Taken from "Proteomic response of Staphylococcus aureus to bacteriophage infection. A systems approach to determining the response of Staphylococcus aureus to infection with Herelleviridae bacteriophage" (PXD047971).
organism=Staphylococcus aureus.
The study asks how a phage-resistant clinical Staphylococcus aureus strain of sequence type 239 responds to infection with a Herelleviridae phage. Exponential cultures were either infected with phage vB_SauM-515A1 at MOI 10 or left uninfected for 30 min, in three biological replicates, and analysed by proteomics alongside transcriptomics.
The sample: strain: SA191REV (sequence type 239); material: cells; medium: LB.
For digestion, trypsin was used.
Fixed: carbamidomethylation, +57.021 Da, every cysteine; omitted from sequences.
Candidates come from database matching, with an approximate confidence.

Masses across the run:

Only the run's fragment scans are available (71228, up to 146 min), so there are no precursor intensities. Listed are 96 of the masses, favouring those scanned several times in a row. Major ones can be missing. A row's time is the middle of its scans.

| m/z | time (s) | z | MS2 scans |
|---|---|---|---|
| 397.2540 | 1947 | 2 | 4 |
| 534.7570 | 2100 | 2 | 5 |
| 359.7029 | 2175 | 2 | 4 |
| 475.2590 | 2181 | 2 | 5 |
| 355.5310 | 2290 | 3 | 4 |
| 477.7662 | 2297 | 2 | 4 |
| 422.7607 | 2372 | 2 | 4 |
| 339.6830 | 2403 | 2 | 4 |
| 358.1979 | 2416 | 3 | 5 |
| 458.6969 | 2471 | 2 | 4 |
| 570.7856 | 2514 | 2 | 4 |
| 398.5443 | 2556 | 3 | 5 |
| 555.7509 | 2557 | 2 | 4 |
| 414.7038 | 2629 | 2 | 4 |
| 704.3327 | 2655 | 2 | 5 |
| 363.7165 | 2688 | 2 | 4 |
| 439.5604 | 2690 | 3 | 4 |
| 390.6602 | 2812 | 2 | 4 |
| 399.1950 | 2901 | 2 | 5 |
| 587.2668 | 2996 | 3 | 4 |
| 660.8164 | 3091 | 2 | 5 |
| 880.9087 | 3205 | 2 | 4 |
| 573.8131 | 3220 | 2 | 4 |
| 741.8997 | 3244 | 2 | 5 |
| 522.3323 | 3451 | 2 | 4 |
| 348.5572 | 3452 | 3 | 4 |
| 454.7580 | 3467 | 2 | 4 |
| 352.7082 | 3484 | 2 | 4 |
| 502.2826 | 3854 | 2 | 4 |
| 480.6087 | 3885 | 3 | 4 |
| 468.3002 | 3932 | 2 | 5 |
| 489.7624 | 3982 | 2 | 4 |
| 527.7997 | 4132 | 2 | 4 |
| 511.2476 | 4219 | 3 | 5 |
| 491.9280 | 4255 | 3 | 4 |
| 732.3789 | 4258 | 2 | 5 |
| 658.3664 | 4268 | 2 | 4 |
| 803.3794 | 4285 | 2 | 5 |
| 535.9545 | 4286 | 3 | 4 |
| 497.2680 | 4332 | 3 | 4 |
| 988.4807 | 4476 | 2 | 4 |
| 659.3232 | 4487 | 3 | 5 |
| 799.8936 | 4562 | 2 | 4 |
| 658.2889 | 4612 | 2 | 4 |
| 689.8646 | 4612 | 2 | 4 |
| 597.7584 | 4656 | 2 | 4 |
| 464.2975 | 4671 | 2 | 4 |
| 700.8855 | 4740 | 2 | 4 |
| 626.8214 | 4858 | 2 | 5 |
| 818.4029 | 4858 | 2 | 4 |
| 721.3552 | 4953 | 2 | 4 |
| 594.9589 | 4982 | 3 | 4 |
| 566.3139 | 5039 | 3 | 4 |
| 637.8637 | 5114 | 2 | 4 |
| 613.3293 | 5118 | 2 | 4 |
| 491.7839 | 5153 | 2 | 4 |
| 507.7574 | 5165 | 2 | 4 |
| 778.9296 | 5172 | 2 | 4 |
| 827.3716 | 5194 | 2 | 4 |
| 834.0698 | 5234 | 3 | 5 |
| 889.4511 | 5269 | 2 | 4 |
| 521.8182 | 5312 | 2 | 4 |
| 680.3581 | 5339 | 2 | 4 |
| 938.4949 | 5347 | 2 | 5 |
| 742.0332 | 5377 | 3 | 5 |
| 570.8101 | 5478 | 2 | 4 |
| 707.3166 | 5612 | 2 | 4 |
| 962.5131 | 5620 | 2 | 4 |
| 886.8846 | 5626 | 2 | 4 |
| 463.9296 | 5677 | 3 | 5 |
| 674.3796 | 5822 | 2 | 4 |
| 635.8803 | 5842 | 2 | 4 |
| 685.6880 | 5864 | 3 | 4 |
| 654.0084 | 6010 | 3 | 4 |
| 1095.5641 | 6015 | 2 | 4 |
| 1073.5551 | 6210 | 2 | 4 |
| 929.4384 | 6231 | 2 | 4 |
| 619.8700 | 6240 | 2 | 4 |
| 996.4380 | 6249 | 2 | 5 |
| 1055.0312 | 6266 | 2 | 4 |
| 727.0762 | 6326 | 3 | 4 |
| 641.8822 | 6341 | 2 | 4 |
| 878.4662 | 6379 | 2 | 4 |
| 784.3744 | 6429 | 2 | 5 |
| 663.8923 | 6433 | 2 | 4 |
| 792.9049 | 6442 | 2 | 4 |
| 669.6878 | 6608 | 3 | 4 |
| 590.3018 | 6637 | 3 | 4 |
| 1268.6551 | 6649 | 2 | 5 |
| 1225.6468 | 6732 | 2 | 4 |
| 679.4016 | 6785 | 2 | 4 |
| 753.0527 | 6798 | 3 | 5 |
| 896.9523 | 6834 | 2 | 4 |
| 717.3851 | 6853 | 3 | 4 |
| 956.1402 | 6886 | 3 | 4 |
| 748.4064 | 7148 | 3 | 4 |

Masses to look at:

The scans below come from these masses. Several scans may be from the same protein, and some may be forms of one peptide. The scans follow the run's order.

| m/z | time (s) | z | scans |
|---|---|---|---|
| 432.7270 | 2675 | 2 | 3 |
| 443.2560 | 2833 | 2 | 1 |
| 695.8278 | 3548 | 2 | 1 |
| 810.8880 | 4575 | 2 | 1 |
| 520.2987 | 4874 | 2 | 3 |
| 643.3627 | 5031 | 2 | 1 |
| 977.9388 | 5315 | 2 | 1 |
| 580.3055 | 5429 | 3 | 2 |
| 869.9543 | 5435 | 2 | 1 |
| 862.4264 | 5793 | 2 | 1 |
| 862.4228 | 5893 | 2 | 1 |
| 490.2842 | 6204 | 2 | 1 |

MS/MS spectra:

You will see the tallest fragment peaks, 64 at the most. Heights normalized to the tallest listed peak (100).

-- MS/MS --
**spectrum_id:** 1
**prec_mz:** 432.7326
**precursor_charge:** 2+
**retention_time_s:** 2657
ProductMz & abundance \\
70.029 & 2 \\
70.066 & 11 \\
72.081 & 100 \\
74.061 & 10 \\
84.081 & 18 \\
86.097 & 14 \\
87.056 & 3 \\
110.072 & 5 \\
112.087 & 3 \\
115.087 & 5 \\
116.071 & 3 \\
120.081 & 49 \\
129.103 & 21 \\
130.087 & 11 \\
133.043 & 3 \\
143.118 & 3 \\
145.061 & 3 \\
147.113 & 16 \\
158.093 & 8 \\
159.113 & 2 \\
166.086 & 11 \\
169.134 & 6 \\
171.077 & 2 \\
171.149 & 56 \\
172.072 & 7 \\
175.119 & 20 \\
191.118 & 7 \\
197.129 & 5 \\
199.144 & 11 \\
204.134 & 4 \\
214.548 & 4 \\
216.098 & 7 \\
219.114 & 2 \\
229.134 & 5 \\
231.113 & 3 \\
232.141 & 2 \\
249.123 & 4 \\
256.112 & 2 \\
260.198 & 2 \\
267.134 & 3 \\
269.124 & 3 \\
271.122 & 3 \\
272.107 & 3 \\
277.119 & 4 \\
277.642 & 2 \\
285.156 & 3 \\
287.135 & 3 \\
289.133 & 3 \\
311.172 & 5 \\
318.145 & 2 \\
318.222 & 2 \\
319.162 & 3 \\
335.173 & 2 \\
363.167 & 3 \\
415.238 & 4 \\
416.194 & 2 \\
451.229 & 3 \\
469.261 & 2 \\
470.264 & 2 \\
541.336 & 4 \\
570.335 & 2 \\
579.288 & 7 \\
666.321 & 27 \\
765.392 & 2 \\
Assigned peaks:
immonium V	72.081
immonium R-NH3	112.087
immonium F	120.081
SG internal	145.061
y1-NH3	158.093
a2	171.149
y1	175.119
AF-CO internal	191.118
b2	199.144
SGA internal	216.098
AF internal	219.114
FE-CO internal	249.123
FE internal	277.119
y2-NH3	287.135
SGAF internal	363.167
y3	451.229
y5	579.288
y6	666.321
y7	765.392
Putative IDs:
  VVSGAFER 99%

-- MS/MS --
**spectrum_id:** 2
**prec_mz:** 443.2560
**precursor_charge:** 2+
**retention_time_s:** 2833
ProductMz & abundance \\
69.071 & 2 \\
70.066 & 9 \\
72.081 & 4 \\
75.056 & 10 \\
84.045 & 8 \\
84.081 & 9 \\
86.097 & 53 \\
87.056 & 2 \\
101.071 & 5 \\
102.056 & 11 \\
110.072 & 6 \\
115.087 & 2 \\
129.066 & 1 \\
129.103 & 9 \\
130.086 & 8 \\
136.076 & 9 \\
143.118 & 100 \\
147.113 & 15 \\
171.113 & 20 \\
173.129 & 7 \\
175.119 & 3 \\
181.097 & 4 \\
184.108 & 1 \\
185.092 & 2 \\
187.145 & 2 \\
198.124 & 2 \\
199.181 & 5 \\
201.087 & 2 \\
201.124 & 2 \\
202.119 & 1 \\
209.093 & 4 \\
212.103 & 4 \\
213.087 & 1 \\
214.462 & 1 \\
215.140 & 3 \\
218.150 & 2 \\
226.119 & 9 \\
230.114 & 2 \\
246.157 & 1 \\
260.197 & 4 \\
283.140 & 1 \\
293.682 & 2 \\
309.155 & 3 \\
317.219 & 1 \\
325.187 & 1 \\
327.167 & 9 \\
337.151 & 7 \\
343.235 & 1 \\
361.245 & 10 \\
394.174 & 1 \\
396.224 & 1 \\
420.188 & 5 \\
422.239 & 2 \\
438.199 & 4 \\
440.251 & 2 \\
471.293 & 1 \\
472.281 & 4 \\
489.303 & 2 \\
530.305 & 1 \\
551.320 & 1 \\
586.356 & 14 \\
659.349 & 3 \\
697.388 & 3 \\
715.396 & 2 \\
Assigned peaks:
immonium P	70.066
immonium E-H2O	84.045
immonium K-NH3	84.081
immonium L/I	86.097
immonium Q	101.071
immonium E	102.056
y1-H2O	129.103
y1-NH3	130.086
a2	143.118
y1	147.113
b2	171.113
TL-CO internal	187.145
PQ-CO internal	198.124
QT-CO internal	202.119
QT-H2O internal	212.103
TL internal	215.140
PQ internal	226.119
QT internal	230.114
y2	260.197
y5^2	293.682
PQT-H2O internal	309.155
PQT internal	327.167
y3-H2O	343.235
y3	361.245
PQTL internal	440.251
y4-H2O	471.293
y4-NH3	472.281
y4	489.303
y5	586.356
y6-H2O	697.388
y6	715.396
Putative IDs:
  GIEPQTLK 99%

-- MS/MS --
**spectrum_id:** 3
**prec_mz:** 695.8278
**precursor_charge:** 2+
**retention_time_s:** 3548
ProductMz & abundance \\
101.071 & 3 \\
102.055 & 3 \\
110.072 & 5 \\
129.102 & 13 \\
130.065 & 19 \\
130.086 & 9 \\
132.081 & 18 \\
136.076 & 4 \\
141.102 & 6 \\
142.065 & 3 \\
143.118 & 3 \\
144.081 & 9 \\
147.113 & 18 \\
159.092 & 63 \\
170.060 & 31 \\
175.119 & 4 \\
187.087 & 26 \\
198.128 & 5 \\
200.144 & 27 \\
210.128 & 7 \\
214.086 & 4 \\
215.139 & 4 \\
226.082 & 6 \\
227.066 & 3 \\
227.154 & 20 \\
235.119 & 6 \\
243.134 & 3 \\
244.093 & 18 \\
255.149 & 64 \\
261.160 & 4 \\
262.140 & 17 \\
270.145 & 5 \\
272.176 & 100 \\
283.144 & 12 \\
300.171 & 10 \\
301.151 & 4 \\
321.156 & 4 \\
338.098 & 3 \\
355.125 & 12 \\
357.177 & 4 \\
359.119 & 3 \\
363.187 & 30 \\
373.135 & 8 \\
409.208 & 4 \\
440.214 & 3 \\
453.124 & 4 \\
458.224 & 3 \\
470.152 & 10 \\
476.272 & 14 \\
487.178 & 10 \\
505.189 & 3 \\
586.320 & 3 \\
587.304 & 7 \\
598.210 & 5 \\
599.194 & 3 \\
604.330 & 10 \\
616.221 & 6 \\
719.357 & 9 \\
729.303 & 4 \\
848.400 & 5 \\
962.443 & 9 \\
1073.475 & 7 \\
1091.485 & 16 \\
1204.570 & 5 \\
Assigned peaks:
immonium Q	101.071
immonium E	102.055
y1-H2O	129.102
y1-NH3	130.086
y1	147.113
immonium W	159.092
IT internal	215.139
EN-H2O internal	226.082
IE internal	243.134
EN internal	244.093
y2	262.140
a2	272.176
b2	300.171
ENE-H2O internal	355.125
IEN internal	357.177
NED internal	359.119
y3	363.187
ENE internal	373.135
DQIT internal	458.224
y4	476.272
NEDQ internal	487.178
y5-H2O	586.320
y5-NH3	587.304
y5	604.330
y6	719.357
y7	848.400
y8	962.443
y9-H2O	1073.475
y9	1091.485
y10	1204.570
Putative IDs:
  WIENEDQITDK 99%

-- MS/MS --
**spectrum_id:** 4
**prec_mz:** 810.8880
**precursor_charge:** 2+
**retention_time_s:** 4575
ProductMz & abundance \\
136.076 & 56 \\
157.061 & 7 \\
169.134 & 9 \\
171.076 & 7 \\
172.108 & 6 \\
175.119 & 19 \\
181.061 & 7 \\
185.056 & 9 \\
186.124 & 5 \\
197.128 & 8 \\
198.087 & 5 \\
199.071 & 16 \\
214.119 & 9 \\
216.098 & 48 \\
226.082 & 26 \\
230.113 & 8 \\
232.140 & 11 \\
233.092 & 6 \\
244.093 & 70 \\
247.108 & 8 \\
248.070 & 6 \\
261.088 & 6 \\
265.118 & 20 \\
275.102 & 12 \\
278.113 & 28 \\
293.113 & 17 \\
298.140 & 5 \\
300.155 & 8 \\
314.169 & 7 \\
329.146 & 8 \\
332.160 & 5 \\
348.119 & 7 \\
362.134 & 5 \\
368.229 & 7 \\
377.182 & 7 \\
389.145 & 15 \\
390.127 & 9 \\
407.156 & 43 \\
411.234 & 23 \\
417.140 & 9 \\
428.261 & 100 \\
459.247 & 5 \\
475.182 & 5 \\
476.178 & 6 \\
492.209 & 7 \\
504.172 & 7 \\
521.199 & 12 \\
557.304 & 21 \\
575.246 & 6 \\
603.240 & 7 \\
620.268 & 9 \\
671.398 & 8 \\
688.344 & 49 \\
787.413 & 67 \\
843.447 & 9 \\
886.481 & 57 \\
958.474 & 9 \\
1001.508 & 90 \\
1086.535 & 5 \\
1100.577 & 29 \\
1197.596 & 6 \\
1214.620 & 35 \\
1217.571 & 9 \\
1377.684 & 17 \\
Assigned peaks:
immonium Y	136.076
PV-CO internal	169.134
y1	175.119
NV-CO internal	186.124
PV internal	197.128
NV internal	214.119
a2	216.098
b2-H2O	226.082
y2	232.140
b2	244.093
ME internal	261.088
EY-CO internal	265.118
EY-H2O internal	275.102
YN internal	278.113
EY internal	293.113
VDV internal	314.169
NVD internal	329.146
YNV internal	377.182
b3-H2O	389.145
b3-NH3	390.127
b3	407.156
y4-NH3	411.234
y4	428.261
YNVD internal	492.209
b4-NH3	504.172
b4	521.199
y5	557.304
b5-NH3	603.240
b5	620.268
y6	688.344
y7	787.413
y8	886.481
y9	1001.508
y10	1100.577
y11-NH3	1197.596
y11	1214.620
y12	1377.684
Putative IDs:
  NEYNVDVVMEPVGR 99%

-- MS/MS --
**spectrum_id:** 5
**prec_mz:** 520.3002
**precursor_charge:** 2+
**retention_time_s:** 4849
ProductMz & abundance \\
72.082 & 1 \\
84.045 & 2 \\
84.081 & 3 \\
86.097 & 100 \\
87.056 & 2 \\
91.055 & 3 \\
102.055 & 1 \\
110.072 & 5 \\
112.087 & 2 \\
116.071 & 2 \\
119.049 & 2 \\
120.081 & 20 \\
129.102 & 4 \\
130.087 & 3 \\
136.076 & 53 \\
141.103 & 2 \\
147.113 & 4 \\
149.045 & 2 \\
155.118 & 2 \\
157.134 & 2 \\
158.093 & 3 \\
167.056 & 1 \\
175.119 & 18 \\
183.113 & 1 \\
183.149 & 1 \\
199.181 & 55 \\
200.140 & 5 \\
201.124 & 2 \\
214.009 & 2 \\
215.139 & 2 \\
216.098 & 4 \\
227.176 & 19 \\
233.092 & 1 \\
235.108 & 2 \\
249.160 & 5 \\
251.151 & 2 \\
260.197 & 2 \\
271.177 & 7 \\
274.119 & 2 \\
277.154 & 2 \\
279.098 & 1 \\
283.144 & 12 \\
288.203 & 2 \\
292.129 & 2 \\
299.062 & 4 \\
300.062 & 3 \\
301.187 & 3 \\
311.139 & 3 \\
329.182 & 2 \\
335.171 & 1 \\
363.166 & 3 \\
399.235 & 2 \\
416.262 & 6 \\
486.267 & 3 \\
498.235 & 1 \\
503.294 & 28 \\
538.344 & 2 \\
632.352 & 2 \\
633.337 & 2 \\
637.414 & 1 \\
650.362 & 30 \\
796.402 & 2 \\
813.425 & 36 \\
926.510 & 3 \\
Assigned peaks:
immonium L/I	86.097
immonium R-NH3	112.087
immonium F	120.081
immonium Y	136.076
y1-NH3	158.093
y1	175.119
a2	199.181
SGA internal	216.098
b2	227.176
FS internal	235.108
LY-CO internal	249.160
y2-NH3	271.177
FSG-H2O internal	274.119
LY internal	277.154
YF-CO internal	283.144
y2	288.203
FSG internal	292.129
YF internal	311.139
SGAI internal	329.182
FSGA internal	363.166
y4-NH3	399.235
y4	416.262
y5-NH3	486.267
y5	503.294
y6-H2O	632.352
y6-NH3	633.337
y6	650.362
y7-NH3	796.402
y7	813.425
y8	926.510
Putative IDs:
  LLYFSGAIR 99%

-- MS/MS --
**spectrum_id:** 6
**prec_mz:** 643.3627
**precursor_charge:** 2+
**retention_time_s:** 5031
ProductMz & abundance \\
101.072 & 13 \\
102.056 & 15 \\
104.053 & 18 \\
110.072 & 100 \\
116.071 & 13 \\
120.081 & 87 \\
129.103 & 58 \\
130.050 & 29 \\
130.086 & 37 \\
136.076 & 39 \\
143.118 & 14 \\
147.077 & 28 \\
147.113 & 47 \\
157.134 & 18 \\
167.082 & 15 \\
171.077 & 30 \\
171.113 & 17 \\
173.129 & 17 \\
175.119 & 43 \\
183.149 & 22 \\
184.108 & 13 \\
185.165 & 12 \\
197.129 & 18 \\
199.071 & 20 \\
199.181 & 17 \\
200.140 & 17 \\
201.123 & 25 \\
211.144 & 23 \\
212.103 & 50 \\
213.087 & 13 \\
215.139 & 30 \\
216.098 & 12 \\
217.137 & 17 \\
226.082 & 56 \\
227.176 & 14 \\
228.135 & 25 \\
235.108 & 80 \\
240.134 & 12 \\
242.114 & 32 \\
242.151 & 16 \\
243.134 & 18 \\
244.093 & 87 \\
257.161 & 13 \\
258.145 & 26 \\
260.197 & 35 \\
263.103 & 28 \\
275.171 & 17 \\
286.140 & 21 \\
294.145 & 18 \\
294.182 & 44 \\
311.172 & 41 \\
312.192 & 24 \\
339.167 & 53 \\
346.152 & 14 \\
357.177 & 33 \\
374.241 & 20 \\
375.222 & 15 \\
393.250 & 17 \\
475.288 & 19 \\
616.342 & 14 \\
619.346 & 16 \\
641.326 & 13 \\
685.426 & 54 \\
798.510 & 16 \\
Assigned peaks:
immonium Q	101.072
a1	102.056
immonium M	104.053
y1-H2O	129.103
y1-NH3	130.086
y1	147.113
a2	216.098
b2-H2O	226.082
b2	244.093
y2-H2O	257.161
y2-NH3	258.145
y2	275.171
PLT-H2O internal	294.182
PLT internal	312.192
b3-H2O	339.167
b3	357.177
y3	374.241
y4	475.288
y6	685.426
y7	798.510
Putative IDs:
  ENIMLPLTVQK 99%

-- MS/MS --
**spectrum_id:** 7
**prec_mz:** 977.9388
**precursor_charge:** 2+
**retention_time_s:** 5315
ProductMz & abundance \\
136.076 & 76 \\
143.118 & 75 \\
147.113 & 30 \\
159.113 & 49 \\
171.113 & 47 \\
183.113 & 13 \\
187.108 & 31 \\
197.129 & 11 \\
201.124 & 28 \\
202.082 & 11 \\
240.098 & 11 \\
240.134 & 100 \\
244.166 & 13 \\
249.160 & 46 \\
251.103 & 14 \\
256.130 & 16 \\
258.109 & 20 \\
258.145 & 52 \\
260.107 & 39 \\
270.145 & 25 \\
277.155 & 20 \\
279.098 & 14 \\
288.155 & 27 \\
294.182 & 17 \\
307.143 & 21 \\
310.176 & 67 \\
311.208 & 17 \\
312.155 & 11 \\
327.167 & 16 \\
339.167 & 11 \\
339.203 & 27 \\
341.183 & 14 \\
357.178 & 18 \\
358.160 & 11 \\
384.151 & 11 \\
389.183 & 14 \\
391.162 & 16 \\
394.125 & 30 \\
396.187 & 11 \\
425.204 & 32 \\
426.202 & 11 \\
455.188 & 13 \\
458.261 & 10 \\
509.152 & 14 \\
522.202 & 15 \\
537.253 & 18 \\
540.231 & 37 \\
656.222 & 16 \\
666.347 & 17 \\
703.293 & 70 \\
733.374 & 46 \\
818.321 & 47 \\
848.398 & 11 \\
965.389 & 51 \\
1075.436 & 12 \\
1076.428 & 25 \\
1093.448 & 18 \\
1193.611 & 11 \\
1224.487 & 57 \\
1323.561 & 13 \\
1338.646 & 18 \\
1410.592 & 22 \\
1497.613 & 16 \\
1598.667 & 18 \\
Assigned peaks:
immonium Y	136.076
a2	143.118
y1	147.113
SV-CO internal	159.113
b2	171.113
IS-H2O internal	183.113
SV internal	187.108
IS internal	201.124
b3-H2O	240.134
DY-CO internal	251.103
b3	258.145
MQ internal	260.107
SVT-H2O internal	270.145
DY internal	279.098
SVT internal	288.155
y2	310.176
b4-H2O	339.203
QFD internal	391.162
DYD internal	394.125
y3	425.204
b5	458.261
DYDD internal	509.152
MQFD internal	522.202
y4	540.231
y5	703.293
y6	818.321
y7	965.389
y8-H2O	1075.436
y8-NH3	1076.428
y8	1093.448
y9	1224.487
y10	1323.561
y11	1410.592
y12	1497.613
y13	1598.667
Putative IDs:
  GISVTSSVMQFDYDDYK 99%

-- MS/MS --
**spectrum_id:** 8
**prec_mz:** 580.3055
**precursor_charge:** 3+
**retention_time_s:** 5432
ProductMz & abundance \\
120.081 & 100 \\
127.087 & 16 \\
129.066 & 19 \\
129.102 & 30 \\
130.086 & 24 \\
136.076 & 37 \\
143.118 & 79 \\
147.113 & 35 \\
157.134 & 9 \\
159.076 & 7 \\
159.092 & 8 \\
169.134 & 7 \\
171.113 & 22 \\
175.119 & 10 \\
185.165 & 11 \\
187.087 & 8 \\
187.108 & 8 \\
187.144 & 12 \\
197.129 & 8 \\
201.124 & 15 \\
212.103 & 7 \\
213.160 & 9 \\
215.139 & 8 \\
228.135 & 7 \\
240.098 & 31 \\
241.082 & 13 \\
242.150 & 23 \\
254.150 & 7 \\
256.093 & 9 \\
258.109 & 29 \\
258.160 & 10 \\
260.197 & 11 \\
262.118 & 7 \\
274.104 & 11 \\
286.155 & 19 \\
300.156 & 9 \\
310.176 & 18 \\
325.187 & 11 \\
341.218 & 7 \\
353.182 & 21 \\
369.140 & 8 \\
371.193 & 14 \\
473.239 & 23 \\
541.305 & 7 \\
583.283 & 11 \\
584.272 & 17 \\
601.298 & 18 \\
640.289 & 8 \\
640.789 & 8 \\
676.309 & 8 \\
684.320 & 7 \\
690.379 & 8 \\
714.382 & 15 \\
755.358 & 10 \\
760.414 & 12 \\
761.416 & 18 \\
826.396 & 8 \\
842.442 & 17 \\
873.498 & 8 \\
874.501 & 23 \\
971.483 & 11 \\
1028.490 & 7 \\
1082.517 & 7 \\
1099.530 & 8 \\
Assigned peaks:
y1-H2O	129.102
y1-NH3	130.086
immonium Y	136.076
a2	143.118
y1	147.113
b2	171.113
EGA-H2O internal	240.098
GAI internal	242.150
EGA internal	258.109
b3	300.156
y2	310.176
QLV internal	341.218
IEQ-H2O internal	353.182
IEQ internal	371.193
y3	473.239
y4-NH3	584.272
y4	601.298
y5	714.382
y7	842.442
y8	971.483
y9-NH3	1082.517
Putative IDs:
  GIEQLVQEGAIQYYK 99%

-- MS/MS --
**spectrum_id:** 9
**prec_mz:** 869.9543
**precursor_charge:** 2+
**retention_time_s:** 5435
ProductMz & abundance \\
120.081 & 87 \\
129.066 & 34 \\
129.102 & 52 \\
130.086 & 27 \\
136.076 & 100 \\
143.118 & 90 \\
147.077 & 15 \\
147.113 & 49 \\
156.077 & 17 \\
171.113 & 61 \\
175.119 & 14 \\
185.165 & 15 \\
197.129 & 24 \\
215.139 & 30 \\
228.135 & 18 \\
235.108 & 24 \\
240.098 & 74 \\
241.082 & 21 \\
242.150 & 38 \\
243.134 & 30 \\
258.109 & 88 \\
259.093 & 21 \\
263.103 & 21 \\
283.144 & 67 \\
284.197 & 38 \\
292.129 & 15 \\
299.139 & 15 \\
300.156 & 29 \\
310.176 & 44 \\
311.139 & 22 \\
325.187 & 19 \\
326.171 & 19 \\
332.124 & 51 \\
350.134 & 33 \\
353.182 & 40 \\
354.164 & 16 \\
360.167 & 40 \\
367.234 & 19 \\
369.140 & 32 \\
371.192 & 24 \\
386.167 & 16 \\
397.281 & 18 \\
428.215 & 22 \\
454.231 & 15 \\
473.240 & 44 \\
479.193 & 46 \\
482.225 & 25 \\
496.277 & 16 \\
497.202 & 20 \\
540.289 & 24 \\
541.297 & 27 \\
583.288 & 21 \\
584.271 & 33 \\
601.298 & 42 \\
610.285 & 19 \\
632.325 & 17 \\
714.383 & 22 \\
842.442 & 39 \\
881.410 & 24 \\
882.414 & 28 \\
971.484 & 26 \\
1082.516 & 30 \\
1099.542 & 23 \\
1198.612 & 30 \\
The same neutral mass as scan 8, at another charge and at about the same time. Recurring here: that scan's b3, y1, y2, y3, y4, y5, y7 and y8.
Assigned peaks:
y1-H2O	129.102
y1-NH3	130.086
immonium Y	136.076
a2	143.118
y1	147.113
b2	171.113
EGA-H2O internal	240.098
GAI internal	242.150
EGA internal	258.109
b3	300.156
y2	310.176
IEQ-H2O internal	353.182
IEQ internal	371.192
QEGA internal	386.167
b4	428.215
y3	473.240
b5	541.297
y4-H2O	583.288
y4-NH3	584.271
y4	601.298
y5	714.383
y7	842.442
y8	971.484
y9-NH3	1082.516
y9	1099.542
y10	1198.612
Putative IDs:
  GIEQLVQEGAIQYYK 99%

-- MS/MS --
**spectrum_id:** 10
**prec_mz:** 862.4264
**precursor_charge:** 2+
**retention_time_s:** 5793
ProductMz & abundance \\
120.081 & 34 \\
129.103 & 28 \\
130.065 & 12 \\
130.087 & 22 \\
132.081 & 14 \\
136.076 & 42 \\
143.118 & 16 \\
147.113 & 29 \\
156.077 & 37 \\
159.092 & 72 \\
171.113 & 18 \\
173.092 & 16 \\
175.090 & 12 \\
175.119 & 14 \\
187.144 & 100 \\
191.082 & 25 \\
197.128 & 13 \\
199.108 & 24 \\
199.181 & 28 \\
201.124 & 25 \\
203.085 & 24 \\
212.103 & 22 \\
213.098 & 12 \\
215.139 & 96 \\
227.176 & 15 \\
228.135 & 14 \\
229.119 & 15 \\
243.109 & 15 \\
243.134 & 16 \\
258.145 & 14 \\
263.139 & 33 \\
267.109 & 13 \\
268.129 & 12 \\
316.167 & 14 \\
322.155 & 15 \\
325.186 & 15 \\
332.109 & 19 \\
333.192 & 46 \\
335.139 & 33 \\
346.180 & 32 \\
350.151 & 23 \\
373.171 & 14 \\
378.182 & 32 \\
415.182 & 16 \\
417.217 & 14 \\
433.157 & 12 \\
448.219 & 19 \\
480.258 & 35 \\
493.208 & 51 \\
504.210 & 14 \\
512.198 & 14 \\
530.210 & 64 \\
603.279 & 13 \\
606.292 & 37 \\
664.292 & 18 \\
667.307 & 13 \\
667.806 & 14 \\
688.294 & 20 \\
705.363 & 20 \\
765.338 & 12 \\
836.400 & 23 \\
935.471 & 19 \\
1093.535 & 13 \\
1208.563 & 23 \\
Assigned peaks:
y1-H2O	129.103
y1-NH3	130.087
y1	147.113
a2	187.144
b2-H2O	197.128
y2-NH3	201.124
b2	215.139
SAV internal	258.145
LMA internal	316.167
b3	346.180
AVDS internal	373.171
y3	378.182
b4	417.217
y4	493.208
y5	606.292
y6	705.363
y7	836.400
y8	935.471
y10	1093.535
y11	1208.563
Putative IDs:
  TLMAVDSAVMVIDCAK 99%

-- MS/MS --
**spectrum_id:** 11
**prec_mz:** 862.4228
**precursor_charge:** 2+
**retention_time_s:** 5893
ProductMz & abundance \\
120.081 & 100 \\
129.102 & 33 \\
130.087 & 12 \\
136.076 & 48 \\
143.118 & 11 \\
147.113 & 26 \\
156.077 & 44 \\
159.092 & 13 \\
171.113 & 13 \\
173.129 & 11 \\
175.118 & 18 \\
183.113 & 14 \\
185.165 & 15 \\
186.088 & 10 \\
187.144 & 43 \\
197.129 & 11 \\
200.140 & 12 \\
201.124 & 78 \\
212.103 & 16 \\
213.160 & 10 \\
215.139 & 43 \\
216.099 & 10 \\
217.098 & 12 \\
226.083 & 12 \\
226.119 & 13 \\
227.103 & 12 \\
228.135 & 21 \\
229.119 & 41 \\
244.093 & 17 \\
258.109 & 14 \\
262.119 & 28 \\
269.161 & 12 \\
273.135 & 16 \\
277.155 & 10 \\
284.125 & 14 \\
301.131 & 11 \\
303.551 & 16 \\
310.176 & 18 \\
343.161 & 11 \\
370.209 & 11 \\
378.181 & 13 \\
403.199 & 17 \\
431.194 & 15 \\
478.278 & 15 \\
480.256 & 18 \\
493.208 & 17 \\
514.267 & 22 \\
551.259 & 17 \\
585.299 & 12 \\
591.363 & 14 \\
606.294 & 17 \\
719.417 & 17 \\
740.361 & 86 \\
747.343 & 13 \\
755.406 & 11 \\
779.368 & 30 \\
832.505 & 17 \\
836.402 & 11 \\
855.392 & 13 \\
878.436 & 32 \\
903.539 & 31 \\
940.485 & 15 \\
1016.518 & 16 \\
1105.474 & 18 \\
The same precursor as scan 10, but 2 min later. The peaks in common include that scan's b2, y1, y3, y4, y5 and y7.
Assigned peaks:
y1-H2O	129.102
y1-NH3	130.087
y1	147.113
a2	187.144
b2-H2O	197.129
y2-H2O	200.140
y2-NH3	201.124
b2	215.139
y3	378.181
y4	493.208
y5	606.294
y7	836.402
Putative IDs:
  TLMAVDSAVMVIDCAK 90%

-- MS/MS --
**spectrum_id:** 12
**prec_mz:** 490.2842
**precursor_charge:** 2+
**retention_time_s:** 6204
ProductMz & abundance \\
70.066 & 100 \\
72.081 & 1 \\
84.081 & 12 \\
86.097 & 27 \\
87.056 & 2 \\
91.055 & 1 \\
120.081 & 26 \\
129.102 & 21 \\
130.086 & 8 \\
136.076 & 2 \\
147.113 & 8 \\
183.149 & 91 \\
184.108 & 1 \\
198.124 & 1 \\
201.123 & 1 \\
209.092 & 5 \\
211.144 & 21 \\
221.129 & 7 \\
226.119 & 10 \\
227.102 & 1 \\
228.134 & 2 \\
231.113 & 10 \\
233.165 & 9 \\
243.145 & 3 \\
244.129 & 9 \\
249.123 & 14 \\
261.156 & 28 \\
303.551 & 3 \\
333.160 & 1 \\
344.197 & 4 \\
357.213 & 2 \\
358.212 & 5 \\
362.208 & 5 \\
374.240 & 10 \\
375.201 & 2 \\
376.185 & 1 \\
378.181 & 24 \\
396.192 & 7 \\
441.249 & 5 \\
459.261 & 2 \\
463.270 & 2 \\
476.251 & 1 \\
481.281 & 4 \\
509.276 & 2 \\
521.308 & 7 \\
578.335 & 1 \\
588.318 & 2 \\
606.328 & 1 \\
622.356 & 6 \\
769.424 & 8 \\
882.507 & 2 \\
Assigned peaks:
immonium P	70.066
immonium K-NH3	84.081
immonium L/I	86.097
immonium N	87.056
immonium F	120.081
y1-H2O	129.102
y1-NH3	130.086
y1	147.113
a2	183.149
b2	211.144
FT-CO internal	221.129
IN internal	228.134
FT-H2O internal	231.113
y2-H2O	243.145
y2-NH3	244.129
FT internal	249.123
y2	261.156
IFT-H2O internal	344.197
y3-NH3	357.213
b3	358.212
IFT internal	362.208
y3	374.240
FIN internal	375.201
FTF-H2O internal	378.181
FTF internal	396.192
b4-H2O	441.249
b4	459.261
TFIN internal	476.251
prec-H2O^2	481.281
IFTF internal	509.276
y4	521.308
a5	578.335
b5-H2O	588.318
b5	606.328
y5	622.356
y6	769.424
y7	882.507
Putative IDs:
  PIFTFINK 99%

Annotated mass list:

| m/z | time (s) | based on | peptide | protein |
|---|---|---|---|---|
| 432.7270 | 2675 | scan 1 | VVSGAFER | prfC |
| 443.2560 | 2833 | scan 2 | GIEPQTLK | prfC |
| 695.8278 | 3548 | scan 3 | WIENEDQITDK | prfC |
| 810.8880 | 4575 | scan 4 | NEYNVDVVMEPVGR | prfC |
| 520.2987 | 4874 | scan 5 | LLYFSGAIR | prfC |
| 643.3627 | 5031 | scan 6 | ENIMLPLTVQK | Putative hemin import ATP-binding protein HrtA (A0A6G4IXT9) |
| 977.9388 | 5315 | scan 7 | GISVTSSVMQFDYDDYK | prfC |
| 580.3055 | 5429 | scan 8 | GIEQLVQEGAIQYYK | prfC |
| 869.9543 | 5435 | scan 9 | GIEQLVQEGAIQYYK | prfC |
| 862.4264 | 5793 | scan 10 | TLMAVDSAVMVIDCAK | prfC |
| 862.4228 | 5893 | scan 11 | TLMAVDSAVMVIDCAK | prfC |
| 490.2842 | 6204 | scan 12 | PIFTFINK | prfC |

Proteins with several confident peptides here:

- Scans 1, 2, 3, 4, 5, 7, 8, 9, 10, 11 and 12: 9 peptides of Peptide chain release factor 3 (prfC, Q99V72). These scans cover residues 30-38, 64-80, 99-122, 133-140, 314-321, 410-424, 450-463 and 468-478 of its 520 residues.